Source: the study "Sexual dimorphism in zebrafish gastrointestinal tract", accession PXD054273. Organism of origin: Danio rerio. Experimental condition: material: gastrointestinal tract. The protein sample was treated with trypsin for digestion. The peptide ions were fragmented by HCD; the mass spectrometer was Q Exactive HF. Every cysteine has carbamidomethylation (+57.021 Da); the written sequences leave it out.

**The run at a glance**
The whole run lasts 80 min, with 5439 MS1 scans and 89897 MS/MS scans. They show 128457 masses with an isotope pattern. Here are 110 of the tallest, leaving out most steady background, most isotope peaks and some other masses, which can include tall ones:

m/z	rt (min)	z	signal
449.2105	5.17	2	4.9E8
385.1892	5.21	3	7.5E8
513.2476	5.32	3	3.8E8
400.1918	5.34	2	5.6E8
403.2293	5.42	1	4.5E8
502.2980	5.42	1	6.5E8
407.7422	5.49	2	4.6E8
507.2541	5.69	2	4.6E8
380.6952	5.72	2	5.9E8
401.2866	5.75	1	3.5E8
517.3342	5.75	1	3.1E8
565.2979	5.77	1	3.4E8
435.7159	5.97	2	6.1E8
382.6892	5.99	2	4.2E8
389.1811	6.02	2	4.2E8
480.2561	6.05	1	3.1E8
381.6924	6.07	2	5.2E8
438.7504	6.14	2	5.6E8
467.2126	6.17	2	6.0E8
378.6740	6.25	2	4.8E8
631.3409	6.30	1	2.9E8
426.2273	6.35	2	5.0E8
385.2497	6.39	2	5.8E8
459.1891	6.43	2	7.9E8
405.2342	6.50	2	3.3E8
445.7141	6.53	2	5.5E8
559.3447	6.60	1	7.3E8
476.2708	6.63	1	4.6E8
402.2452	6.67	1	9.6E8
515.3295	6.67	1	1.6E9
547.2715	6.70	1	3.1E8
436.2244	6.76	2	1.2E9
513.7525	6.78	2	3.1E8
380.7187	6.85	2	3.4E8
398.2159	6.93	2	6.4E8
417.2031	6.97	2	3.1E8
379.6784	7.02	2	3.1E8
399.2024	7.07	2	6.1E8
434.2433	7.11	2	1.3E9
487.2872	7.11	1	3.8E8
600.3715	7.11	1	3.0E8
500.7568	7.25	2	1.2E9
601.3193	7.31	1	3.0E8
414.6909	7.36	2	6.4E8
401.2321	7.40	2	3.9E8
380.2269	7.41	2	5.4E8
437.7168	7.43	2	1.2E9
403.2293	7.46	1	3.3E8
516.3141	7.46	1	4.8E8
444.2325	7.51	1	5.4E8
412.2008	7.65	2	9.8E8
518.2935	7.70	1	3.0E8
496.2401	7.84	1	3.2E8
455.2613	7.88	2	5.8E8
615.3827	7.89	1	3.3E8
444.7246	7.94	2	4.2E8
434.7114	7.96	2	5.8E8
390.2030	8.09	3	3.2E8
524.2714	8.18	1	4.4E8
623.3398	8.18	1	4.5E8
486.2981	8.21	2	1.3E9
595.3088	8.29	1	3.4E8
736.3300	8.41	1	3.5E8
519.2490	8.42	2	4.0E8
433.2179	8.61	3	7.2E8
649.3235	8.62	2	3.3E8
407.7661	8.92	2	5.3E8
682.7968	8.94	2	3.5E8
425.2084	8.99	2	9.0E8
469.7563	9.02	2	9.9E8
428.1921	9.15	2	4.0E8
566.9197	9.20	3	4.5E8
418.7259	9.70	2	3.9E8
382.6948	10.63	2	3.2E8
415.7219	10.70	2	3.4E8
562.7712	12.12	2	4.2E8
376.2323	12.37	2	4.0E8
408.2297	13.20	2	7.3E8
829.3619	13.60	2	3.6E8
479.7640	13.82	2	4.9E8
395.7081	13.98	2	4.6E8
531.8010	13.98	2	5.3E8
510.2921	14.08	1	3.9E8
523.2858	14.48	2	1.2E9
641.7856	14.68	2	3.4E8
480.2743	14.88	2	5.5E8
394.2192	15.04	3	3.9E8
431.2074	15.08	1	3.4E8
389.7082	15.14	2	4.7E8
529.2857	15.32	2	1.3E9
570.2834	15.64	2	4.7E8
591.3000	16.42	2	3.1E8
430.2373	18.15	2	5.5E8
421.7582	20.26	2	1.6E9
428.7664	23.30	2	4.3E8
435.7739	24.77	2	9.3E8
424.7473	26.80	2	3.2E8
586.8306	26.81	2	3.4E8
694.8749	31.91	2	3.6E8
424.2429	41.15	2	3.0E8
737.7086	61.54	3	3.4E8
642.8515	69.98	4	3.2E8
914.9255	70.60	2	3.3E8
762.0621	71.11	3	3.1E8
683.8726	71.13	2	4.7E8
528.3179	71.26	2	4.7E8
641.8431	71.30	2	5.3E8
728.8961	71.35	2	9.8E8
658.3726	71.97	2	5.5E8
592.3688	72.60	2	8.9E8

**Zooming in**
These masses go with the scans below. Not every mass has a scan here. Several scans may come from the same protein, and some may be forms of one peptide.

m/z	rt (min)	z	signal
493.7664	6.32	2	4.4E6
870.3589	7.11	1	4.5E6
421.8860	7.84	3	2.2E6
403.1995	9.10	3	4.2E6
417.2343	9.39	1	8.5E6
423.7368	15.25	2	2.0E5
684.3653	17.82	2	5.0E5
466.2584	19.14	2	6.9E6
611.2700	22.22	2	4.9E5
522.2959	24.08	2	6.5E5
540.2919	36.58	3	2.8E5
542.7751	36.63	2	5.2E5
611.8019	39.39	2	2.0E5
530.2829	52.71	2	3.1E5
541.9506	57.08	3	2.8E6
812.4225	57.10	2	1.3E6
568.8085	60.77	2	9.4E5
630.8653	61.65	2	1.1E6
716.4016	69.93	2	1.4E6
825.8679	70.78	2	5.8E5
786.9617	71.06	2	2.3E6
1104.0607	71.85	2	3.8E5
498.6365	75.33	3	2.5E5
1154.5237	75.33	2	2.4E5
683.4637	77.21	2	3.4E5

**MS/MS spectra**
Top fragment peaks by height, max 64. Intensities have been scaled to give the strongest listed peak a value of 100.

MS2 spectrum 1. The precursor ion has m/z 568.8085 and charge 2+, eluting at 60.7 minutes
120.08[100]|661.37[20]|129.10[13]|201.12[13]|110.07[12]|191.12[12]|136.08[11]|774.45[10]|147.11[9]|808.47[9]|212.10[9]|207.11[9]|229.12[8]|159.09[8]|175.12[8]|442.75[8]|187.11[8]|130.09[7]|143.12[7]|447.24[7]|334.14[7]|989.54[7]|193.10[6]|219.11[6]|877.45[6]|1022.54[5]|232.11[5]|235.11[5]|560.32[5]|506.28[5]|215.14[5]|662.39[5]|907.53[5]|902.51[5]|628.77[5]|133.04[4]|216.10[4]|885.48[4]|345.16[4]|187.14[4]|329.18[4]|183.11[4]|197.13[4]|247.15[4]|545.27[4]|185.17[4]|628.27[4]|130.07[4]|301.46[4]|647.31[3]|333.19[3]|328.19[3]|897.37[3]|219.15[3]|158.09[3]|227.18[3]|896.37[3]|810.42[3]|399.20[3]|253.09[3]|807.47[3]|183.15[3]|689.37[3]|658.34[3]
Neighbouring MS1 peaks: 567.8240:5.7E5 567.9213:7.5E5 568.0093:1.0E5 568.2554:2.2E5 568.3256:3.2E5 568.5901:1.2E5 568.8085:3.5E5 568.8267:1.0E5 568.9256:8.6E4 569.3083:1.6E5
Ions assigned: 147.11 y1 | 333.19 y2 | 447.24 y3 | 560.32 y4 | 661.37 y5 | 774.45 y6 | 902.51 y7 | 989.54 y8 | 235.11 b2 | 129.10 y1-H2O | 130.09 y1-NH3 | 885.48 y7-NH3 | 442.75 y7-H2O++ | 345.16 b3-H2O | 207.11 a2 | 187.14 int. IT-CO | 197.13 int. IT-H2O | 215.14 int. IT | 216.10 int. SQ | 329.18 int. SQI | 120.08 Imm-F | 159.09 Imm-W
Best candidate: FSQITLNWK
Conf.: near certain
Protein: Uncharacterized LOC103911589 (LOC103911589, A0A0G2KSF3)

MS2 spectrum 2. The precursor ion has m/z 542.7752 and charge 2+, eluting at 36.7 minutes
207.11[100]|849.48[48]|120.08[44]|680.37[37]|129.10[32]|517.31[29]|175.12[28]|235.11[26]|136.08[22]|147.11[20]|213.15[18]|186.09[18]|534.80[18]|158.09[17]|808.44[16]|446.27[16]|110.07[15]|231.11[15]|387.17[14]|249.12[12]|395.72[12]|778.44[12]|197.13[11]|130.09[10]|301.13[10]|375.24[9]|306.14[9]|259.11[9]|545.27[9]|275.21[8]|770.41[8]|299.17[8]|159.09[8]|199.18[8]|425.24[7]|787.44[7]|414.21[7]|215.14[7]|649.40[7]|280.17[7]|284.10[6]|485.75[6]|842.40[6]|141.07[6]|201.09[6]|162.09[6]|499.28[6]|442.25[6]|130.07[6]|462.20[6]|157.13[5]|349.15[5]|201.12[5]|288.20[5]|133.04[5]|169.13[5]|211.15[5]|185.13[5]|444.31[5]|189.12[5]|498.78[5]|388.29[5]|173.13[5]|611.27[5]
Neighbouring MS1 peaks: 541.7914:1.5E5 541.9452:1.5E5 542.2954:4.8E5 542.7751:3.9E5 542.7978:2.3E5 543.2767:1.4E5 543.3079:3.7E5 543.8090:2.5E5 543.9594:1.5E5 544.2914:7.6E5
Ions assigned: 175.12 y1 | 288.20 y2 | 375.24 y3 | 446.27 y4 | 517.31 y5 | 680.37 y6 | 808.44 y7 | 158.09 y1-NH3 | 395.72 y7-H2O++ | 259.11 b2-H2O | 387.17 b3-H2O | 249.12 a2 | 306.14 int. YAA | 120.08 Imm-F | 136.08 Imm-Y
Best candidate: EFQYAASLR
Conf.: near certain
Protein: Zinc finger and BTB domain-containing 11 (zbtb11, F1RAC1)

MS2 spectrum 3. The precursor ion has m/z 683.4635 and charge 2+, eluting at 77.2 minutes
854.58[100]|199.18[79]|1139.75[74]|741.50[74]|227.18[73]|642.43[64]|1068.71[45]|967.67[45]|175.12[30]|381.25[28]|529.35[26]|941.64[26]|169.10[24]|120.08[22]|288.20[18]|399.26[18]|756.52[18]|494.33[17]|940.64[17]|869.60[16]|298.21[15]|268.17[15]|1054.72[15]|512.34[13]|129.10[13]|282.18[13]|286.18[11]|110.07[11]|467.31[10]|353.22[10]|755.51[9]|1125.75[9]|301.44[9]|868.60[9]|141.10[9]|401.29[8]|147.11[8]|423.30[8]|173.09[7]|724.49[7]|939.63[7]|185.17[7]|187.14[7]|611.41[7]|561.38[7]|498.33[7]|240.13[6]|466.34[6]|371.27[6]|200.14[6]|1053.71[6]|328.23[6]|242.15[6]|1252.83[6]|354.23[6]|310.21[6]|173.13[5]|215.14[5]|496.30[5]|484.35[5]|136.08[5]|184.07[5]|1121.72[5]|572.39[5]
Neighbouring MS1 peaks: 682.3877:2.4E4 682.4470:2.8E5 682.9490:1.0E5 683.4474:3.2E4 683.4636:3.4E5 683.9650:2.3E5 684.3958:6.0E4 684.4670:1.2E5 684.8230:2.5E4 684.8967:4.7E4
Ions assigned: 175.12 y1 | 288.20 y2 | 401.29 y3 | 529.35 y4 | 642.43 y5 | 741.50 y6 | 854.58 y7 | 967.67 y8 | 1068.71 y9 | 1139.75 y10 | 1252.83 y11 | 227.18 b2 | 298.21 b3 | 399.26 b4 | 512.34 b5 | 724.49 b7 | 561.38 y10-H2O++ | 381.25 b4-H2O | 494.33 b5-H2O | 199.18 a2 | 371.27 a4 | 484.35 a5 | 173.09 int. AT | 187.14 int. TL-CO | 215.14 int. TL | 242.15 int. LQ | 268.17 int. LAT-H2O | 286.18 int. LAT | 310.21 int. TLL-H2O | 328.23 int. TLL
Best candidate: LLATLLVLQLIR
Conf.: near certain
Protein: Poly [ADP-ribose] polymerase (parp4, A0A8M6Z886)

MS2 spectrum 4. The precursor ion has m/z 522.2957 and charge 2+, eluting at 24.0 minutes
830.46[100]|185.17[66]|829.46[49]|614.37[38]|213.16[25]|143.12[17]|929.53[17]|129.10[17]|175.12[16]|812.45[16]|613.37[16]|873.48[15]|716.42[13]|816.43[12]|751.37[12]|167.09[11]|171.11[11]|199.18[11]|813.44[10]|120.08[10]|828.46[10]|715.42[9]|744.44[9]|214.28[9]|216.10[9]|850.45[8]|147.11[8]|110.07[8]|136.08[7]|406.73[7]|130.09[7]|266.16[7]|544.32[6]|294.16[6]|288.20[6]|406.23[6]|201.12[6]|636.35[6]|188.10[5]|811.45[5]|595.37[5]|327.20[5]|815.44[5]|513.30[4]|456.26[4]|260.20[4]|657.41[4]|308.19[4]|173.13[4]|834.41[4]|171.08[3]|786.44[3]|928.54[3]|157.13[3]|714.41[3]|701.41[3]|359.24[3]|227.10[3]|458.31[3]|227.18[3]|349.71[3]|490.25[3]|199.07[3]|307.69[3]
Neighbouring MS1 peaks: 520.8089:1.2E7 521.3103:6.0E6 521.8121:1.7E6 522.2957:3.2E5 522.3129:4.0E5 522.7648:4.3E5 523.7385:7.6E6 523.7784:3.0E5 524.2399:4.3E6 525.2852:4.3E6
Ions assigned: 175.12 y1 | 288.20 y2 | 359.24 y3 | 544.32 y5 | 657.41 y6 | 744.44 y7 | 873.48 y8 | 171.11 b2 | 143.12 a2
Best candidate: AVESINAAIR
Conf.: very likely
Protein: Ras GTPase-activating-like protein IQGAP1 isoform X1 (iqgap1, A0AC58FXE0)

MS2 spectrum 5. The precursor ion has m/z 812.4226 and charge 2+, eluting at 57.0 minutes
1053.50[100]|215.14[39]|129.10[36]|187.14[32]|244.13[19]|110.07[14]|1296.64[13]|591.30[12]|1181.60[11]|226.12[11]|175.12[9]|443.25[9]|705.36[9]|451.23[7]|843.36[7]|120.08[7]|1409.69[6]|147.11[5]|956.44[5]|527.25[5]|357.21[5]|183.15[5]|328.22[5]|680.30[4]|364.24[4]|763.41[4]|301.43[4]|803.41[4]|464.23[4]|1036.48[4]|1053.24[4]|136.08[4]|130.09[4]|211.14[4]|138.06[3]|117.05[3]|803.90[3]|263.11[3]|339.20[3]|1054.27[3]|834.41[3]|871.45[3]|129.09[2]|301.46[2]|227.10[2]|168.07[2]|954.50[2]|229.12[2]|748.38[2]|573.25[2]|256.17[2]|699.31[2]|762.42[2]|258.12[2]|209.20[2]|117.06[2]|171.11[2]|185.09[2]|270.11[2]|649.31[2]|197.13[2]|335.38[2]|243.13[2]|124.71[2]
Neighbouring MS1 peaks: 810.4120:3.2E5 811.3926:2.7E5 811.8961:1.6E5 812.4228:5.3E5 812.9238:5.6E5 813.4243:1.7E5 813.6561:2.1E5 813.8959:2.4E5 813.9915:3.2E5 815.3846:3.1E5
Ions assigned: 175.12 y1 | 451.23 y3 | 680.30 y5 | 843.36 y6 | 956.44 y7 | 1053.50 y8 | 527.25 y8++ | 1181.60 y9 | 591.30 y9++ | 1296.64 y10 | 1409.69 y11 | 705.36 y11++ | 215.14 b2 | 328.22 b3 | 443.25 b4 | 1036.48 y8-NH3 | 197.13 b2-H2O | 187.14 a2 | 803.41 precursor-H2O++ | 803.90 precursor-NH3++ | 183.15 int. PL-CO | 211.14 int. PL | 229.12 int. LD | 244.13 int. DK | 357.21 int. LDK | 120.08 Imm-F | 136.08 Imm-Y
Best candidate: TLLDKPLYNDFER
Conf.: near certain
Protein: Arachidonate 5-lipoxygenase a (alox5a, B8A697)

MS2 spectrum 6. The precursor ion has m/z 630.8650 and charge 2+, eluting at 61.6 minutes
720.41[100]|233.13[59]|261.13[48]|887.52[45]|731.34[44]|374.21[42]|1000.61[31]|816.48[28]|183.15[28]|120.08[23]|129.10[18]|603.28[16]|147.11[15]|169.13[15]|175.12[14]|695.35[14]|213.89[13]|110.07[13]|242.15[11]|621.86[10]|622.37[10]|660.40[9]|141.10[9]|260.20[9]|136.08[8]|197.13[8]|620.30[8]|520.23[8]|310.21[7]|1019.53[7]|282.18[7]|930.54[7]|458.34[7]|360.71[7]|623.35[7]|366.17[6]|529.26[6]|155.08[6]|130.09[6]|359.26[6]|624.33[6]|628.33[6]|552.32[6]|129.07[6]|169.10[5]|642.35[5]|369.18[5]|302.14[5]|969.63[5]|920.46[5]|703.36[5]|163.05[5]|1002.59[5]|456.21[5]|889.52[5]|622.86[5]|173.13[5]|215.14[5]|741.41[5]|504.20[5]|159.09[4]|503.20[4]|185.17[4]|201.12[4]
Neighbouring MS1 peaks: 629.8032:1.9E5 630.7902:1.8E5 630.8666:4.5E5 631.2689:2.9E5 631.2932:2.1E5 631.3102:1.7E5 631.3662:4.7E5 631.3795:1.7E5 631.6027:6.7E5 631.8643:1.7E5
Ions assigned: 147.11 y1 | 260.20 y2 | 359.26 y3 | 458.34 y4 | 660.40 y6 | 816.48 y8 | 887.52 y9 | 1000.61 y10 | 261.13 b2 | 374.21 b3 | 129.10 y1-H2O | 130.09 y1-NH3 | 197.13 b2-CH4SO | 310.21 b3-CH4SO | 233.13 a2 | 621.86 precursor-H2O++ | 242.15 int. LAG | 302.14 int. VSD
Best candidate: M[Oxidation]LLAGVSDVVLK
Conf.: near certain
Protein: Rap1 GTPase-GDP dissociation stimulator 1 isoform X1 (rap1gds1, A0AC58G1P4)

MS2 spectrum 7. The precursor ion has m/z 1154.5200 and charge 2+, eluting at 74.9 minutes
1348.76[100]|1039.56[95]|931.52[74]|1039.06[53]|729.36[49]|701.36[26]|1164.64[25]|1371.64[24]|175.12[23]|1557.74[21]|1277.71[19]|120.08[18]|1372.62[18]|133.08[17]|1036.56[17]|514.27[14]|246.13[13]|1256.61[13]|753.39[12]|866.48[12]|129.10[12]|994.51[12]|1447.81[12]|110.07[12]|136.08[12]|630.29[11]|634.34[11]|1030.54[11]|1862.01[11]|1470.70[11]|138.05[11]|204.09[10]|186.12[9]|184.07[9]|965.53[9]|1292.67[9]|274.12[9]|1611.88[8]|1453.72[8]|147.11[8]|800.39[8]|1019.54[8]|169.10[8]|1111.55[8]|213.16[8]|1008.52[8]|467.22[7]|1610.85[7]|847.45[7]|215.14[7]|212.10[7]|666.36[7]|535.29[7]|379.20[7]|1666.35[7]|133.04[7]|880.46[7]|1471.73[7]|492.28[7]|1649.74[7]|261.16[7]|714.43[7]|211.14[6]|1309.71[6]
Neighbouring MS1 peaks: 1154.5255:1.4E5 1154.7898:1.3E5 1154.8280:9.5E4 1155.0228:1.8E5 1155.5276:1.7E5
Ions assigned: 175.12 y1 | 634.34 y5 | 880.46 y7 | 994.51 y8 | 1256.61 y10 | 1371.64 y11 | 1470.70 y12 | 1557.74 y13 | 120.08 Imm-F | 133.04 Imm-C(cam) | 136.08 Imm-Y
Best candidate: YTEEDLSVDFDNFVSCLVR
Conf.: very likely
Protein: Calpain-1 catalytic subunit (capn1, Q7ZUR1)

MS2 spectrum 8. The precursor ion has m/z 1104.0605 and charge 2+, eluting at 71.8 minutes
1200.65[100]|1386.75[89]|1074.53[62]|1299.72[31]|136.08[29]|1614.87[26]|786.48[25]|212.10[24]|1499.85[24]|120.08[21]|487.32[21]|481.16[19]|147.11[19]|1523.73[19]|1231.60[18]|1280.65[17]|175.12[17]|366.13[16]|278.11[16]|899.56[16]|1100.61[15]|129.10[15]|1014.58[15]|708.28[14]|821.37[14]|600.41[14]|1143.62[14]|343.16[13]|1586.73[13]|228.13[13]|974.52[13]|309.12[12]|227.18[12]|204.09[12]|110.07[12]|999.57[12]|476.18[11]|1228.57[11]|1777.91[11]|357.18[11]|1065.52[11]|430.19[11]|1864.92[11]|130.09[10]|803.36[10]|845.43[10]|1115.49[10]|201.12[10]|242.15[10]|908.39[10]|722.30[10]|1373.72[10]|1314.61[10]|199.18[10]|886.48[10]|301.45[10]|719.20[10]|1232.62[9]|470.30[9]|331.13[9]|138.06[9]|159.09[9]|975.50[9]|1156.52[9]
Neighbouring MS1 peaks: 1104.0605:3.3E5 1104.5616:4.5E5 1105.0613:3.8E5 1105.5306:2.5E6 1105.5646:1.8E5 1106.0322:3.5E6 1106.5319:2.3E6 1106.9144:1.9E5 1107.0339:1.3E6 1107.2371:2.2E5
Ions assigned: 147.11 y1 | 487.32 y4 | 600.41 y5 | 786.48 y7 | 899.56 y8 | 1014.58 y9 | 1143.62 y10 | 1200.65 y11 | 1299.72 y12 | 1386.75 y13 | 1499.85 y14 | 1614.87 y15 | 1777.91 y16 | 228.13 b3 | 343.16 b4 | 430.19 b5 | 708.28 b7 | 821.37 b8 | 908.39 b9 | 129.10 y1-H2O | 130.09 y1-NH3 | 470.30 y4-NH3 | 803.36 b8-H2O | 201.12 int. IS | 242.15 int. IQ | 366.13 int. DSY | 481.16 int. DSYD | 136.08 Imm-Y
Best candidate: GAVDSYDISVGEDLGEIQLVK
Conf.: near certain
Protein: Arachidonate 5-lipoxygenase a (alox5a, B8A697)

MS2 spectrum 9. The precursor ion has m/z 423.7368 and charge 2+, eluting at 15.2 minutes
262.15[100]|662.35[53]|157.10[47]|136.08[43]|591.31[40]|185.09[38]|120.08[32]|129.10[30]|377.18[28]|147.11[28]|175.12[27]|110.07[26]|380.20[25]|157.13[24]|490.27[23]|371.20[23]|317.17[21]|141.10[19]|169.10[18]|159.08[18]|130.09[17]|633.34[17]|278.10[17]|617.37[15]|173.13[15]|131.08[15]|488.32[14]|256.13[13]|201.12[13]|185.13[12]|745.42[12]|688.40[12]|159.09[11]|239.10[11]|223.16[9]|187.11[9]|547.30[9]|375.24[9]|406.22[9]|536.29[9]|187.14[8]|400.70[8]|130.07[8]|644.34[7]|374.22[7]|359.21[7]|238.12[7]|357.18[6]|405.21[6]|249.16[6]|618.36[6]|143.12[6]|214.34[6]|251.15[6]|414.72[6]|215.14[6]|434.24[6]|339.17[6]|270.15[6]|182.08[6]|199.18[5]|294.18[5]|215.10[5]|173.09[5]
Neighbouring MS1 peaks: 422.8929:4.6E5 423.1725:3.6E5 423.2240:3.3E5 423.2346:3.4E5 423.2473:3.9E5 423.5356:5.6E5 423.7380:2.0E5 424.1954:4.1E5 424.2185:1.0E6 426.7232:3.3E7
Ions assigned: 175.12 y1 | 262.15 y2 | 375.24 y3 | 488.32 y4 | 617.37 y5 | 688.40 y6 | 745.42 y7 | 159.08 b2 | 131.08 a2
Best candidate: TGAELLSR
Conf.: near certain
Protein: RILP-like protein 1 (rilpl1, A0PJT0)

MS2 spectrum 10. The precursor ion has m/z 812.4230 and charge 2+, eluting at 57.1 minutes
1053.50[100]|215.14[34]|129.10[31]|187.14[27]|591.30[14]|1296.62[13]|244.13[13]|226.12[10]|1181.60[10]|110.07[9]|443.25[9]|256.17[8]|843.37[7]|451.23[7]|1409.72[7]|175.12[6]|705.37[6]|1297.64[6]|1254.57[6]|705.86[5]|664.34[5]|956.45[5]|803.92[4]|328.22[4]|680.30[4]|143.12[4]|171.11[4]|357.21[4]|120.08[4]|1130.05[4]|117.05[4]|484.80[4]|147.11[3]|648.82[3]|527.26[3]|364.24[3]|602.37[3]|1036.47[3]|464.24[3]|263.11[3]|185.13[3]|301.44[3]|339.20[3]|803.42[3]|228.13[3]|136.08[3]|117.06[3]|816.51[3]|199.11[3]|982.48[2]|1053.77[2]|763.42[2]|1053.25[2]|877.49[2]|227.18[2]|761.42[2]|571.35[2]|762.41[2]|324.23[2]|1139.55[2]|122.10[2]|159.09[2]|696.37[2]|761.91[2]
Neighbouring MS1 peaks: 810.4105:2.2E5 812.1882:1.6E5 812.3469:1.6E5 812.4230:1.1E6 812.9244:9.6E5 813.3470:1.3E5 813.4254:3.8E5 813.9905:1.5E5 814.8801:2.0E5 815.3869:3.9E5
The same precursor as scan 5 and at about the same time. Shared peaks include that scan's y7, y8, y8++, y9, y9++, y10, y11 and y11++.
Ions assigned: 175.12 y1 | 451.23 y3 | 680.30 y5 | 843.37 y6 | 956.45 y7 | 1053.50 y8 | 527.26 y8++ | 1181.60 y9 | 591.30 y9++ | 1296.62 y10 | 648.82 y10++ | 1409.72 y11 | 705.37 y11++ | 761.91 y12++ | 215.14 b2 | 328.22 b3 | 443.25 b4 | 571.35 b5 | 1036.47 y8-NH3 | 187.14 a2 | 803.42 precursor-H2O++ | 803.92 precursor-NH3++ | 227.18 int. LL | 244.13 int. DK | 357.21 int. LDK | 120.08 Imm-F | 136.08 Imm-Y | 762.41 y12++ iso1
Best candidate: TLLDKPLYNDFER
Conf.: near certain
Protein: Arachidonate 5-lipoxygenase a (alox5a, B8A697)

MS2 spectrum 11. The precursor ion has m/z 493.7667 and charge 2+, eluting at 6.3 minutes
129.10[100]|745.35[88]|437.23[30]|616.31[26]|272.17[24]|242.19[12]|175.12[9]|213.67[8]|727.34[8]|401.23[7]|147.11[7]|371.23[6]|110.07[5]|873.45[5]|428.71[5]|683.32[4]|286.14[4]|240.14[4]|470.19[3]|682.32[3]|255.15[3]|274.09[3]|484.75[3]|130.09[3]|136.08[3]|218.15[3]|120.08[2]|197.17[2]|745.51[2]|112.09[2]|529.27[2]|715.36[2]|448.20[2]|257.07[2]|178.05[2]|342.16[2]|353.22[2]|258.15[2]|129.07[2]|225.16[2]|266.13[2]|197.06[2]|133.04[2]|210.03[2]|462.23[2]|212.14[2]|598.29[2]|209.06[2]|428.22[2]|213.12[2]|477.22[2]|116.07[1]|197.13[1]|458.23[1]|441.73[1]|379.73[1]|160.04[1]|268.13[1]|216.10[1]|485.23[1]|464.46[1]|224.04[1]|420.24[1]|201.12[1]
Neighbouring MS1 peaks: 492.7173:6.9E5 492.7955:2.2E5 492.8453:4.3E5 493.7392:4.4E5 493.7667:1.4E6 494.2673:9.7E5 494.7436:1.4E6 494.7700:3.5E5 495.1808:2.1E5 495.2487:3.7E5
Ions assigned: 175.12 y1 | 272.17 y2 | 529.27 y4 | 616.31 y5 | 745.35 y6 | 873.45 y7 | 437.23 y7++ | 242.19 b2 | 371.23 b3 | 715.36 b6 | 255.15 y2-NH3 | 598.29 y5-H2O | 727.34 y6-H2O | 428.22 y7-H2O++ | 428.71 y7-NH3++ | 225.16 b2-NH3 | 353.22 b3-H2O | 216.10 int. SQ | 240.14 int. KE-H2O | 258.15 int. KE | 112.09 Imm-R-NH3
Best candidate: LKESQEPR
Conf.: near certain
Protein: Poly [ADP-ribose] polymerase (parp4, A0A8M6Z886)

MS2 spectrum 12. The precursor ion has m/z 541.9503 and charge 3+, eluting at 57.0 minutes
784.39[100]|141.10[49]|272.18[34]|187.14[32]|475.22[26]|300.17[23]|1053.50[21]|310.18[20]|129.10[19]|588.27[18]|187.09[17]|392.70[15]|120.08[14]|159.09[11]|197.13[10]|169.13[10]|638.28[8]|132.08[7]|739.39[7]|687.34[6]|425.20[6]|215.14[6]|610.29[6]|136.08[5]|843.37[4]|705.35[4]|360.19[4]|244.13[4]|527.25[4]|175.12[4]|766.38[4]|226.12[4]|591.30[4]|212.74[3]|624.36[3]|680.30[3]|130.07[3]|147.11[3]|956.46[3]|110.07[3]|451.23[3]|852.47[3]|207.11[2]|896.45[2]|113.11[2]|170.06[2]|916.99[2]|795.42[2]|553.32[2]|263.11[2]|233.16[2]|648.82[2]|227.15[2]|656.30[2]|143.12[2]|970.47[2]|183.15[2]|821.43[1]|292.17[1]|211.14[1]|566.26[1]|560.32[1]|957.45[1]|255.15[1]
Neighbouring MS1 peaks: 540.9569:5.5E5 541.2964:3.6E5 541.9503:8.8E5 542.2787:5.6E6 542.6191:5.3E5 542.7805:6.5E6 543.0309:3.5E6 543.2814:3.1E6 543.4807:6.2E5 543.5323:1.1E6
The same neutral mass as scan 5, at another charge and at about the same time. Recurring here: scan 5's y1, y3, y5, y6, y8, y8++, y9++ and y11++.
Ions assigned: 175.12 y1 | 451.23 y3 | 226.12 y3++ | 566.26 y4 | 680.30 y5 | 843.37 y6 | 1053.50 y8 | 527.25 y8++ | 591.30 y9++ | 648.82 y10++ | 705.35 y11++ | 215.14 b2 | 197.13 b2-H2O | 187.14 a2 | 120.08 Imm-F | 136.08 Imm-Y
Best candidate: TLLDKPLYNDFER
Conf.: near certain
Protein: Arachidonate 5-lipoxygenase a (alox5a, B8A697)
Probably mixed in: LWPVYDYK (2+, m/z 542.28): 147.11 y1 | 300.17 b2 | 310.18 y2 | 425.20 y3 | 588.27 y4 | 687.34 y5 | 784.39 y6 | 970.47 y7

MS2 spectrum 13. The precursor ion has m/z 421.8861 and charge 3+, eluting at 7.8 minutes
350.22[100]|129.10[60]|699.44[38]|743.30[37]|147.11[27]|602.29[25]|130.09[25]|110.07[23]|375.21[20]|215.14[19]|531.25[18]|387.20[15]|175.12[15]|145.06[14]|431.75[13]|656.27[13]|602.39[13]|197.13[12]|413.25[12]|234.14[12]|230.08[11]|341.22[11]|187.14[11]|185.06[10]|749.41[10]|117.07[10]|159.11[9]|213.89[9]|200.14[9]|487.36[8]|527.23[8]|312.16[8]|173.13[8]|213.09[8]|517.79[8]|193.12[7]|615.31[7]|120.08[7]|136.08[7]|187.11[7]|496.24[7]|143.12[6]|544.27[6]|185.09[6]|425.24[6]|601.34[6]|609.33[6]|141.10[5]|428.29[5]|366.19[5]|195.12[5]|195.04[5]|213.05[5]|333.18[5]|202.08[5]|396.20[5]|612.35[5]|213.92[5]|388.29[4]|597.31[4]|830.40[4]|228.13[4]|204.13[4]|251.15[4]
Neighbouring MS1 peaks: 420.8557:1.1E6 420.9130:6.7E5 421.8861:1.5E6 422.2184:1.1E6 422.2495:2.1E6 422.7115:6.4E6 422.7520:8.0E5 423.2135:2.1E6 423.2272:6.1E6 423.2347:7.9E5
Ions assigned: 147.11 y1 | 234.14 y2 | 612.35 y5 | 749.41 y6 | 375.21 y6++ | 431.75 y7++ | 517.79 y9++ | 230.08 b2 | 129.10 y1-H2O | 130.09 y1-NH3 | 213.05 b2-NH3 | 202.08 a2 | 110.07 Imm-H
Best candidate: DNATIHQHLSK
Conf.: near certain
Protein: Lipid droplet-associated hydrolase (ldah, B3DII8)

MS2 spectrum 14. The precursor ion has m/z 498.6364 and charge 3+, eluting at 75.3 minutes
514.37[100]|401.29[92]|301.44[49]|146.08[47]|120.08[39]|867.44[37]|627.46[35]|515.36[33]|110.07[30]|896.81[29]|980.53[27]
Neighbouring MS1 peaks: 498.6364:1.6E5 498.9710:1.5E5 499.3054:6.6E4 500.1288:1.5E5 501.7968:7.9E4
Ions assigned: 401.29 y3 | 514.37 y4 | 627.46 y5 | 867.44 b7 | 980.53 b8 | 110.07 Imm-H | 120.08 Imm-F
Best candidate: LNNHLFQLIILR
Conf.: very likely
Protein: Calpain-1 catalytic subunit (capn1, Q7ZUR1)

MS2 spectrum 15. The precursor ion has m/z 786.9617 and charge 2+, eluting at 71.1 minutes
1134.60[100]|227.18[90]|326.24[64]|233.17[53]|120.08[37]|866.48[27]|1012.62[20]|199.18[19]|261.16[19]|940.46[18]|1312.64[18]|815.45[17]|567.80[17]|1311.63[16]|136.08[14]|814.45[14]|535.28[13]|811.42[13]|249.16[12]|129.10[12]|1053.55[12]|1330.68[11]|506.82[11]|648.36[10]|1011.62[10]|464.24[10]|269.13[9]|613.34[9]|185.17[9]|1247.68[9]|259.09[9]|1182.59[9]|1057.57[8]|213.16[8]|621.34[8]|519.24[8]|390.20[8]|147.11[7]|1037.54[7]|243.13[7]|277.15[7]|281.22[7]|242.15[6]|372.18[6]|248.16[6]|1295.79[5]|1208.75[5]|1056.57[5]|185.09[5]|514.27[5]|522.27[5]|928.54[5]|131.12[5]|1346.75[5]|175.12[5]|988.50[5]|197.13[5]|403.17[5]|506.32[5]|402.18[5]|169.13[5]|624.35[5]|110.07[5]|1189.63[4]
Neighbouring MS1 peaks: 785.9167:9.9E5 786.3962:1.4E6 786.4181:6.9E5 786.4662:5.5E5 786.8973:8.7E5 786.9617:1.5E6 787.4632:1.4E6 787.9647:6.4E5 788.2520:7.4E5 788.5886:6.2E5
Ions assigned: 147.11 y1 | 514.27 y4 | 613.34 y5 | 866.48 y8 | 1037.54 y10 | 1134.60 y11 | 567.80 y11++ | 1247.68 y12 | 624.35 y12++ | 1346.75 y13 | 227.18 b2 | 326.24 b3 | 129.10 y1-H2O | 199.18 a2 | 185.17 int. LV-CO | 213.16 int. LV | 269.13 int. PGN | 522.27 int. PGNPGV | 120.08 Imm-F | 136.08 Imm-Y
Best candidate: ILVIPGNPGVVGFYK
Conf.: near certain
Protein: Lipid droplet-associated hydrolase (ldah, B3DII8)

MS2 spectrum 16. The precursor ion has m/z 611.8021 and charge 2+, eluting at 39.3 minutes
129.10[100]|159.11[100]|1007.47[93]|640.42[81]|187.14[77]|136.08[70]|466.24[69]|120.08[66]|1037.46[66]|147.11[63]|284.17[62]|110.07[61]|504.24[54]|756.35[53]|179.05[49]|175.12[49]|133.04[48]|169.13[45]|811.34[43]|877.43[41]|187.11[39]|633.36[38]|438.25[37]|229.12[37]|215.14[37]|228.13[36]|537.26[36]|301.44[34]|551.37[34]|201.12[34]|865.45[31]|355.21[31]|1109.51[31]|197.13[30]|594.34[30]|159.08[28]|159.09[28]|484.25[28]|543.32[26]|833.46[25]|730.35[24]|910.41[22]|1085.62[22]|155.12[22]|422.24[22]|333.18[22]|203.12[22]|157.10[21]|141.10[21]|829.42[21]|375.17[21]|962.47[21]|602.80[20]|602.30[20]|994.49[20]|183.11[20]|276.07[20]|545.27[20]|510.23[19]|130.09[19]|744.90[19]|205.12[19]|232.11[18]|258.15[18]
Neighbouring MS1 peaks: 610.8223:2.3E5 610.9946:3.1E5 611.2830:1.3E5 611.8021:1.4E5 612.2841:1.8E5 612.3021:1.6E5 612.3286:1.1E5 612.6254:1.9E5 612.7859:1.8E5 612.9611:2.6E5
Ions assigned: 147.11 y1 | 422.24 y4 | 537.26 y5 | 865.45 y8 | 994.49 y9 | 1109.51 y10 | 229.12 b2 | 129.10 y1-H2O | 130.09 y1-NH3 | 201.12 a2 | 602.80 precursor-H2O++ | 120.08 Imm-F
Best candidate: LDESQIDAGFK
Conf.: near certain
Protein: Calpain-1 catalytic subunit (capn1, Q7ZUR1)

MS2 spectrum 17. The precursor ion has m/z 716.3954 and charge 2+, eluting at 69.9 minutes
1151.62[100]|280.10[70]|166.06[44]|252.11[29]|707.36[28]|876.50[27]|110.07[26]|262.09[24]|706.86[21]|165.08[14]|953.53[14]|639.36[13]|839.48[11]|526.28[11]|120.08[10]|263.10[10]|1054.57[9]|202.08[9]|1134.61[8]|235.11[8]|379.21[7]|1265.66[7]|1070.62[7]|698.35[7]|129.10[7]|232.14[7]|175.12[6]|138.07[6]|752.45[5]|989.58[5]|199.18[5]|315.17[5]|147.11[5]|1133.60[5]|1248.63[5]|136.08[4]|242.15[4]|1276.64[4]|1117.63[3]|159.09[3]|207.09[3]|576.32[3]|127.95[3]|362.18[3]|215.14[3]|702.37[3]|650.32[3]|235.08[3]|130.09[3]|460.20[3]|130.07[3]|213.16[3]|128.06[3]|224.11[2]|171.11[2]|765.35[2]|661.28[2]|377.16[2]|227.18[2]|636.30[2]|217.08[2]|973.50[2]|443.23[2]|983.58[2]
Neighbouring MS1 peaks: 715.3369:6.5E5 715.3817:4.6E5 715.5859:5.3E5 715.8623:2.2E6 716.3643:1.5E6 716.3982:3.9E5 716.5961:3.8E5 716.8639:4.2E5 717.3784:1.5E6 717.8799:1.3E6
Ions assigned: 147.11 y1 | 983.58 y9 | 1070.62 y10 | 263.10 b2 | 362.18 b3 | 129.10 y1-H2O | 130.09 y1-NH3 | 235.11 a2 | 110.07 Imm-H | 120.08 Imm-F
Best candidate: DFVSSSLVTVLHK
Conf.: toss-up
Not ruled out: SNLQRIREIM[Oxidation]R (long shot)
More than one sequence is compatible with the scan.
Protein: Rap1 GTPase-GDP dissociation stimulator 1 isoform X1 (rap1gds1, A0AC58G1P4), if the peptide is right

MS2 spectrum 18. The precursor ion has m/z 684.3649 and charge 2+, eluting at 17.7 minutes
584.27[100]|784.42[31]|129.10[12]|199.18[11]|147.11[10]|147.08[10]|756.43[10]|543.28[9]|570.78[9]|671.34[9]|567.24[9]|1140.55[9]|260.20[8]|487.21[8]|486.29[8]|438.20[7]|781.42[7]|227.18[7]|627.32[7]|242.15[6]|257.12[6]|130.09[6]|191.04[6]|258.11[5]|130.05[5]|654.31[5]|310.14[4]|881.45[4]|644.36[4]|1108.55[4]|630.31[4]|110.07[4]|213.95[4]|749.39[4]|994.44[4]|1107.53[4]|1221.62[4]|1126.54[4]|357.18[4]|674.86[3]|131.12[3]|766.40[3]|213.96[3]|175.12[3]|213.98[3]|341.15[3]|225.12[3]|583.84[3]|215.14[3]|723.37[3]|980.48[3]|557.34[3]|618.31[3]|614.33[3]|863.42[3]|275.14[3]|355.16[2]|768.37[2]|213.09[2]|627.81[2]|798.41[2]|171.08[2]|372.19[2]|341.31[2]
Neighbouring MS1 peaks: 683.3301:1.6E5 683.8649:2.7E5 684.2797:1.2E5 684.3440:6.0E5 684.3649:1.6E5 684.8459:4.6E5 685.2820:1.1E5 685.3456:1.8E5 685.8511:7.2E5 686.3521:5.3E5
Ions assigned: 147.11 y1 | 260.20 y2 | 486.29 y4 | 644.36 y6 | 781.42 y7 | 1140.55 y10 | 570.78 y10++ | 627.32 y11++ | 227.18 b2 | 723.37 b6 | 1107.53 b10 | 129.10 y1-H2O | 130.09 y1-NH3 | 618.31 y11-H2O++ | 863.42 b8-H2O | 199.18 a2 | 674.86 precursor-H2O++ | 110.07 Imm-H
Best candidate: LLTEEHSAPEIK picked at isotope +1
Conf.: near certain
Protein: Rap1 GTPase-GDP dissociation stimulator 1 isoform X1 (rap1gds1, A0AC58G1P4)

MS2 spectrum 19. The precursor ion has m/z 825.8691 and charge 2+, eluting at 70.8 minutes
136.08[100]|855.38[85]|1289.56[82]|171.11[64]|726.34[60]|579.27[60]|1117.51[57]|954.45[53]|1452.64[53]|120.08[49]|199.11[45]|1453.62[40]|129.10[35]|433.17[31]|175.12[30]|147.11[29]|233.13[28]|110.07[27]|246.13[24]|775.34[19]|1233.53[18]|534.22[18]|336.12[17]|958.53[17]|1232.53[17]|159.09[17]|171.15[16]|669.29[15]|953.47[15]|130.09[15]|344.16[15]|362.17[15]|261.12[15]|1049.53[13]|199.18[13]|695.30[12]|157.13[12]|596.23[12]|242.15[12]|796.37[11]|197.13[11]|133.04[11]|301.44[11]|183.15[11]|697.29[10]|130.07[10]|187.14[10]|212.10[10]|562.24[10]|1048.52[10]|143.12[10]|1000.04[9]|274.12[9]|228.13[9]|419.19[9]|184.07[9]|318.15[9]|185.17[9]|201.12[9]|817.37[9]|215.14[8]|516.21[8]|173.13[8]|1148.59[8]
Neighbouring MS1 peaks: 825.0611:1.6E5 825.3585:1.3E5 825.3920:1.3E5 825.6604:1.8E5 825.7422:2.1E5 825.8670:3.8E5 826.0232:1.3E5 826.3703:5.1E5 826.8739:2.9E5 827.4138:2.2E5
Ions assigned: 175.12 y1 | 579.27 y4 | 726.34 y5 | 855.38 y6 | 954.45 y7 | 1117.51 y8 | 1232.53 y9 | 1289.56 y10 | 1452.64 y11 | 775.34 y12++ | 199.11 b2 | 362.17 b3 | 419.19 b4 | 534.22 b5 | 697.29 b6 | 562.24 y4-NH3 | 344.16 b3-H2O | 516.21 b5-H2O | 171.11 a2 | 669.29 a6 | 233.13 int. PY-CO | 261.12 int. PY | 318.15 int. PYG | 336.12 int. YGD | 433.17 int. PYGD | 596.23 int. PYGDY | 695.30 int. PYGDYV | 120.08 Imm-F | 133.04 Imm-C(cam) | 136.08 Imm-Y | 1233.53 y9 iso1
Best candidate: TPYGDYVEFPCFR
Conf.: near certain
Protein: Arachidonate 5-lipoxygenase a (alox5a, B8A697)

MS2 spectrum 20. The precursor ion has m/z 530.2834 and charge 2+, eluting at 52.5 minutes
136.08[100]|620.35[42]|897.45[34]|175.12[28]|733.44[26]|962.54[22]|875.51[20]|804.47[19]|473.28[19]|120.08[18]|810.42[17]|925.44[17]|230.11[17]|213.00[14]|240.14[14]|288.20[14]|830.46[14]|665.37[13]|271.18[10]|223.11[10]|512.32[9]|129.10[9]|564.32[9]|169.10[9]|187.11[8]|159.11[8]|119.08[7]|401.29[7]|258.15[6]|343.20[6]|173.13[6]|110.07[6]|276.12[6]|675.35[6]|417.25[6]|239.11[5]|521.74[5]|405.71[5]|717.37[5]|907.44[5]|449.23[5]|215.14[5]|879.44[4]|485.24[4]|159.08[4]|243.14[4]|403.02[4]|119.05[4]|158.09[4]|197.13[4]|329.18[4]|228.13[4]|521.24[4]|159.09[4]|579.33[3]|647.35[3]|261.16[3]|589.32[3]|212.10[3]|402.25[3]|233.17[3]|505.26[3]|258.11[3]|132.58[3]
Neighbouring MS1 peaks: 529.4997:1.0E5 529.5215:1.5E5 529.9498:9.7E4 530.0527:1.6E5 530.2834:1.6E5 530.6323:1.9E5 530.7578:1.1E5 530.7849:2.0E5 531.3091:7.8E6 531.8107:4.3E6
Ions assigned: 175.12 y1 | 288.20 y2 | 589.32 y4 | 717.37 y5 | 830.46 y6 | 230.11 b2 | 343.20 b3 | 158.09 y1-NH3 | 271.18 y2-NH3 | 212.10 b2-H2O | 159.09 Imm-W
Best candidate: TQLQDWIR
Conf.: near certain
Protein: Torsin (tor1, E9QG29)

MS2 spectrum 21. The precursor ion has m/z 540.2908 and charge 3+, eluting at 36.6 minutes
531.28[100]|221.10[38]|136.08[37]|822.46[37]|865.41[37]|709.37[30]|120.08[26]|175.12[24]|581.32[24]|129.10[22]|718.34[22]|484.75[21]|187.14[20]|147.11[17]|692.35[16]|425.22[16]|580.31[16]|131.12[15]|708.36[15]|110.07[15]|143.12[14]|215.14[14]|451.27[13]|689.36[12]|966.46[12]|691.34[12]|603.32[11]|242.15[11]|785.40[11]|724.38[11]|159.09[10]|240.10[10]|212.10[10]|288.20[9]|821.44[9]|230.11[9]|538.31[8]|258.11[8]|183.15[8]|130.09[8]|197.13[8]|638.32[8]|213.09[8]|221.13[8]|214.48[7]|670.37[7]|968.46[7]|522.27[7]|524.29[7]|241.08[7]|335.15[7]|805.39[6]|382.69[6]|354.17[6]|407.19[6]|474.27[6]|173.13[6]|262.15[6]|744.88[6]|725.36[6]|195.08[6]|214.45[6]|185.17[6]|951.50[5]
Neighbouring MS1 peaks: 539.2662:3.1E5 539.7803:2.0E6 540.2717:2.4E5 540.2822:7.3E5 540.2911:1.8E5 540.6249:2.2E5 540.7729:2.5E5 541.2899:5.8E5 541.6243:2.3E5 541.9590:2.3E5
Ions assigned: 147.11 y1 | 173.13 y3++ | 689.36 y11++ | 242.15 b2 | 129.10 y1-H2O | 130.09 y1-NH3 | 744.88 y12-NH3++ | 110.07 Imm-H | 120.08 Imm-F | 136.08 Imm-Y
Best candidate: LQYFKDHINDVVK
Conf.: very likely
Protein: Ras GTPase-activating-like protein IQGAP1 isoform X1 (iqgap1, A0AC58FXE0)

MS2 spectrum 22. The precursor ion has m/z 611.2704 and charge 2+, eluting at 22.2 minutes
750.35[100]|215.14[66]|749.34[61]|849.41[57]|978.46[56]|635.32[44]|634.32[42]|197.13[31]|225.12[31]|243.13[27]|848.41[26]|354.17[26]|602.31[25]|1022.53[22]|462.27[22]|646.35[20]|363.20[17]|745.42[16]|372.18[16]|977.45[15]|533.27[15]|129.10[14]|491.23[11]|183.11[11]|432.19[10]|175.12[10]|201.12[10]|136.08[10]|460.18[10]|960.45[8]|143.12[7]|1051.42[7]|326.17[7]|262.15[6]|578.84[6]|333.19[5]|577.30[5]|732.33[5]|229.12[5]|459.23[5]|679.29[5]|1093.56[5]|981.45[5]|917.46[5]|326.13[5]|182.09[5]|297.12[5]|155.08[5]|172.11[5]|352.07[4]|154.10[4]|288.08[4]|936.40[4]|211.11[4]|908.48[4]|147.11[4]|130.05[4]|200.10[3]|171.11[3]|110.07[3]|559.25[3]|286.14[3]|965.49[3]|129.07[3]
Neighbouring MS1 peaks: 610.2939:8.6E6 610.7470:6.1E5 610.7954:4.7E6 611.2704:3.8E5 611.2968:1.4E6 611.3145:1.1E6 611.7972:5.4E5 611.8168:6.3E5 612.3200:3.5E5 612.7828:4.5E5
Ions assigned: 175.12 y1 | 679.29 y5 | 936.40 y7 | 1051.42 y8 | 171.11 b2 | 286.14 b3 | 460.18 y7-NH3++ | 143.12 a2
Best candidate: AVDWACQTDR
Conf.: long shot
Protein: Poly [ADP-ribose] polymerase (parp4, A0A8M6Z886), if the peptide is right
Probably mixed in: ELEVDGDVTSR (2+, m/z 610.29): 243.13 b2 | 262.15 y2 | 363.20 y3 | 372.18 b3 | 462.27 y4 | 577.30 y5 | 634.32 y6 | 749.34 y7 | 848.41 y8 | 977.45 y9

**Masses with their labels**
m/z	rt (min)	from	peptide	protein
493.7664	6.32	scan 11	LKESQEPR	parp4
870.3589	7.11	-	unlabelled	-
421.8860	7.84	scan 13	DNATIHQHLSK	ldah
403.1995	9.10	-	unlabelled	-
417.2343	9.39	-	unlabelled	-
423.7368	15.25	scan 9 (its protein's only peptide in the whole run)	TGAELLSR	rilpl1 (rests on one peptide)
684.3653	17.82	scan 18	LLTEEHSAPEIK picked at isotope +1	rap1gds1
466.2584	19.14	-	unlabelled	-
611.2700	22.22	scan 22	AVDWACQTDR (only a guess)	parp4, if the peptide is right
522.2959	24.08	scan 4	AVESINAAIR	iqgap1
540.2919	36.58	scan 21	LQYFKDHINDVVK	iqgap1
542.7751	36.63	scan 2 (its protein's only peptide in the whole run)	EFQYAASLR	zbtb11 (rests on one peptide)
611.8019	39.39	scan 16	LDESQIDAGFK	capn1
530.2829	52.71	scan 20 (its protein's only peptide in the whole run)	TQLQDWIR	tor1 (rests on one peptide)
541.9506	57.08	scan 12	TLLDKPLYNDFER	alox5a
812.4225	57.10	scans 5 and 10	TLLDKPLYNDFER	alox5a
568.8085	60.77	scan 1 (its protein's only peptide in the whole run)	FSQITLNWK	Uncharacterized LOC103911589 (A0A0G2KSF3) (rests on one peptide)
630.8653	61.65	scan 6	M[Oxidation]LLAGVSDVVLK	rap1gds1
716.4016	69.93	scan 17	DFVSSSLVTVLHK (uncertain)	rap1gds1, if the peptide is right
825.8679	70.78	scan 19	TPYGDYVEFPCFR	alox5a
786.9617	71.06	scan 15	ILVIPGNPGVVGFYK	ldah
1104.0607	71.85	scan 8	GAVDSYDISVGEDLGEIQLVK	alox5a
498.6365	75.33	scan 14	LNNHLFQLIILR	capn1
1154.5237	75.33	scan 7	YTEEDLSVDFDNFVSCLVR	capn1
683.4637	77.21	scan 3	LLATLLVLQLIR	parp4

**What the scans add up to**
- Scans 3 and 11: 2 peptides of Poly [ADP-ribose] polymerase (parp4, A0A8M6Z886). These scans cover residues 1698-1709 and 1725-1732 of its 1795 residues. Scan 22 may belong here too.
- Scans 4 and 21: 2 peptides of Ras GTPase-activating-like protein IQGAP1 isoform X1 (iqgap1, A0AC58FXE0). These scans cover residues 390-399 and 828-840 of its 1655 residues.
- Scans 5, 8, 10, 12 and 19: 3 peptides of Arachidonate 5-lipoxygenase a (alox5a, B8A697). These scans cover residues 36-69 and 90-102 of its 674 residues.
- Scans 6 and 18: 2 peptides of Rap1 GTPase-GDP dissociation stimulator 1 isoform X1 (rap1gds1, A0AC58G1P4). These scans cover residues 398-409 and 541-552 of its 607 residues. Scan 17 may belong here too.
- Scans 7, 14 and 16: 3 peptides of Calpain-1 catalytic subunit (capn1, Q7ZUR1). These scans cover residues 528-538 and 641-671 of its 704 residues.
- Scans 13 and 15: 2 peptides of Lipid droplet-associated hydrolase (ldah, B3DII8). These scans cover residues 93-107 and 297-307 of its 370 residues.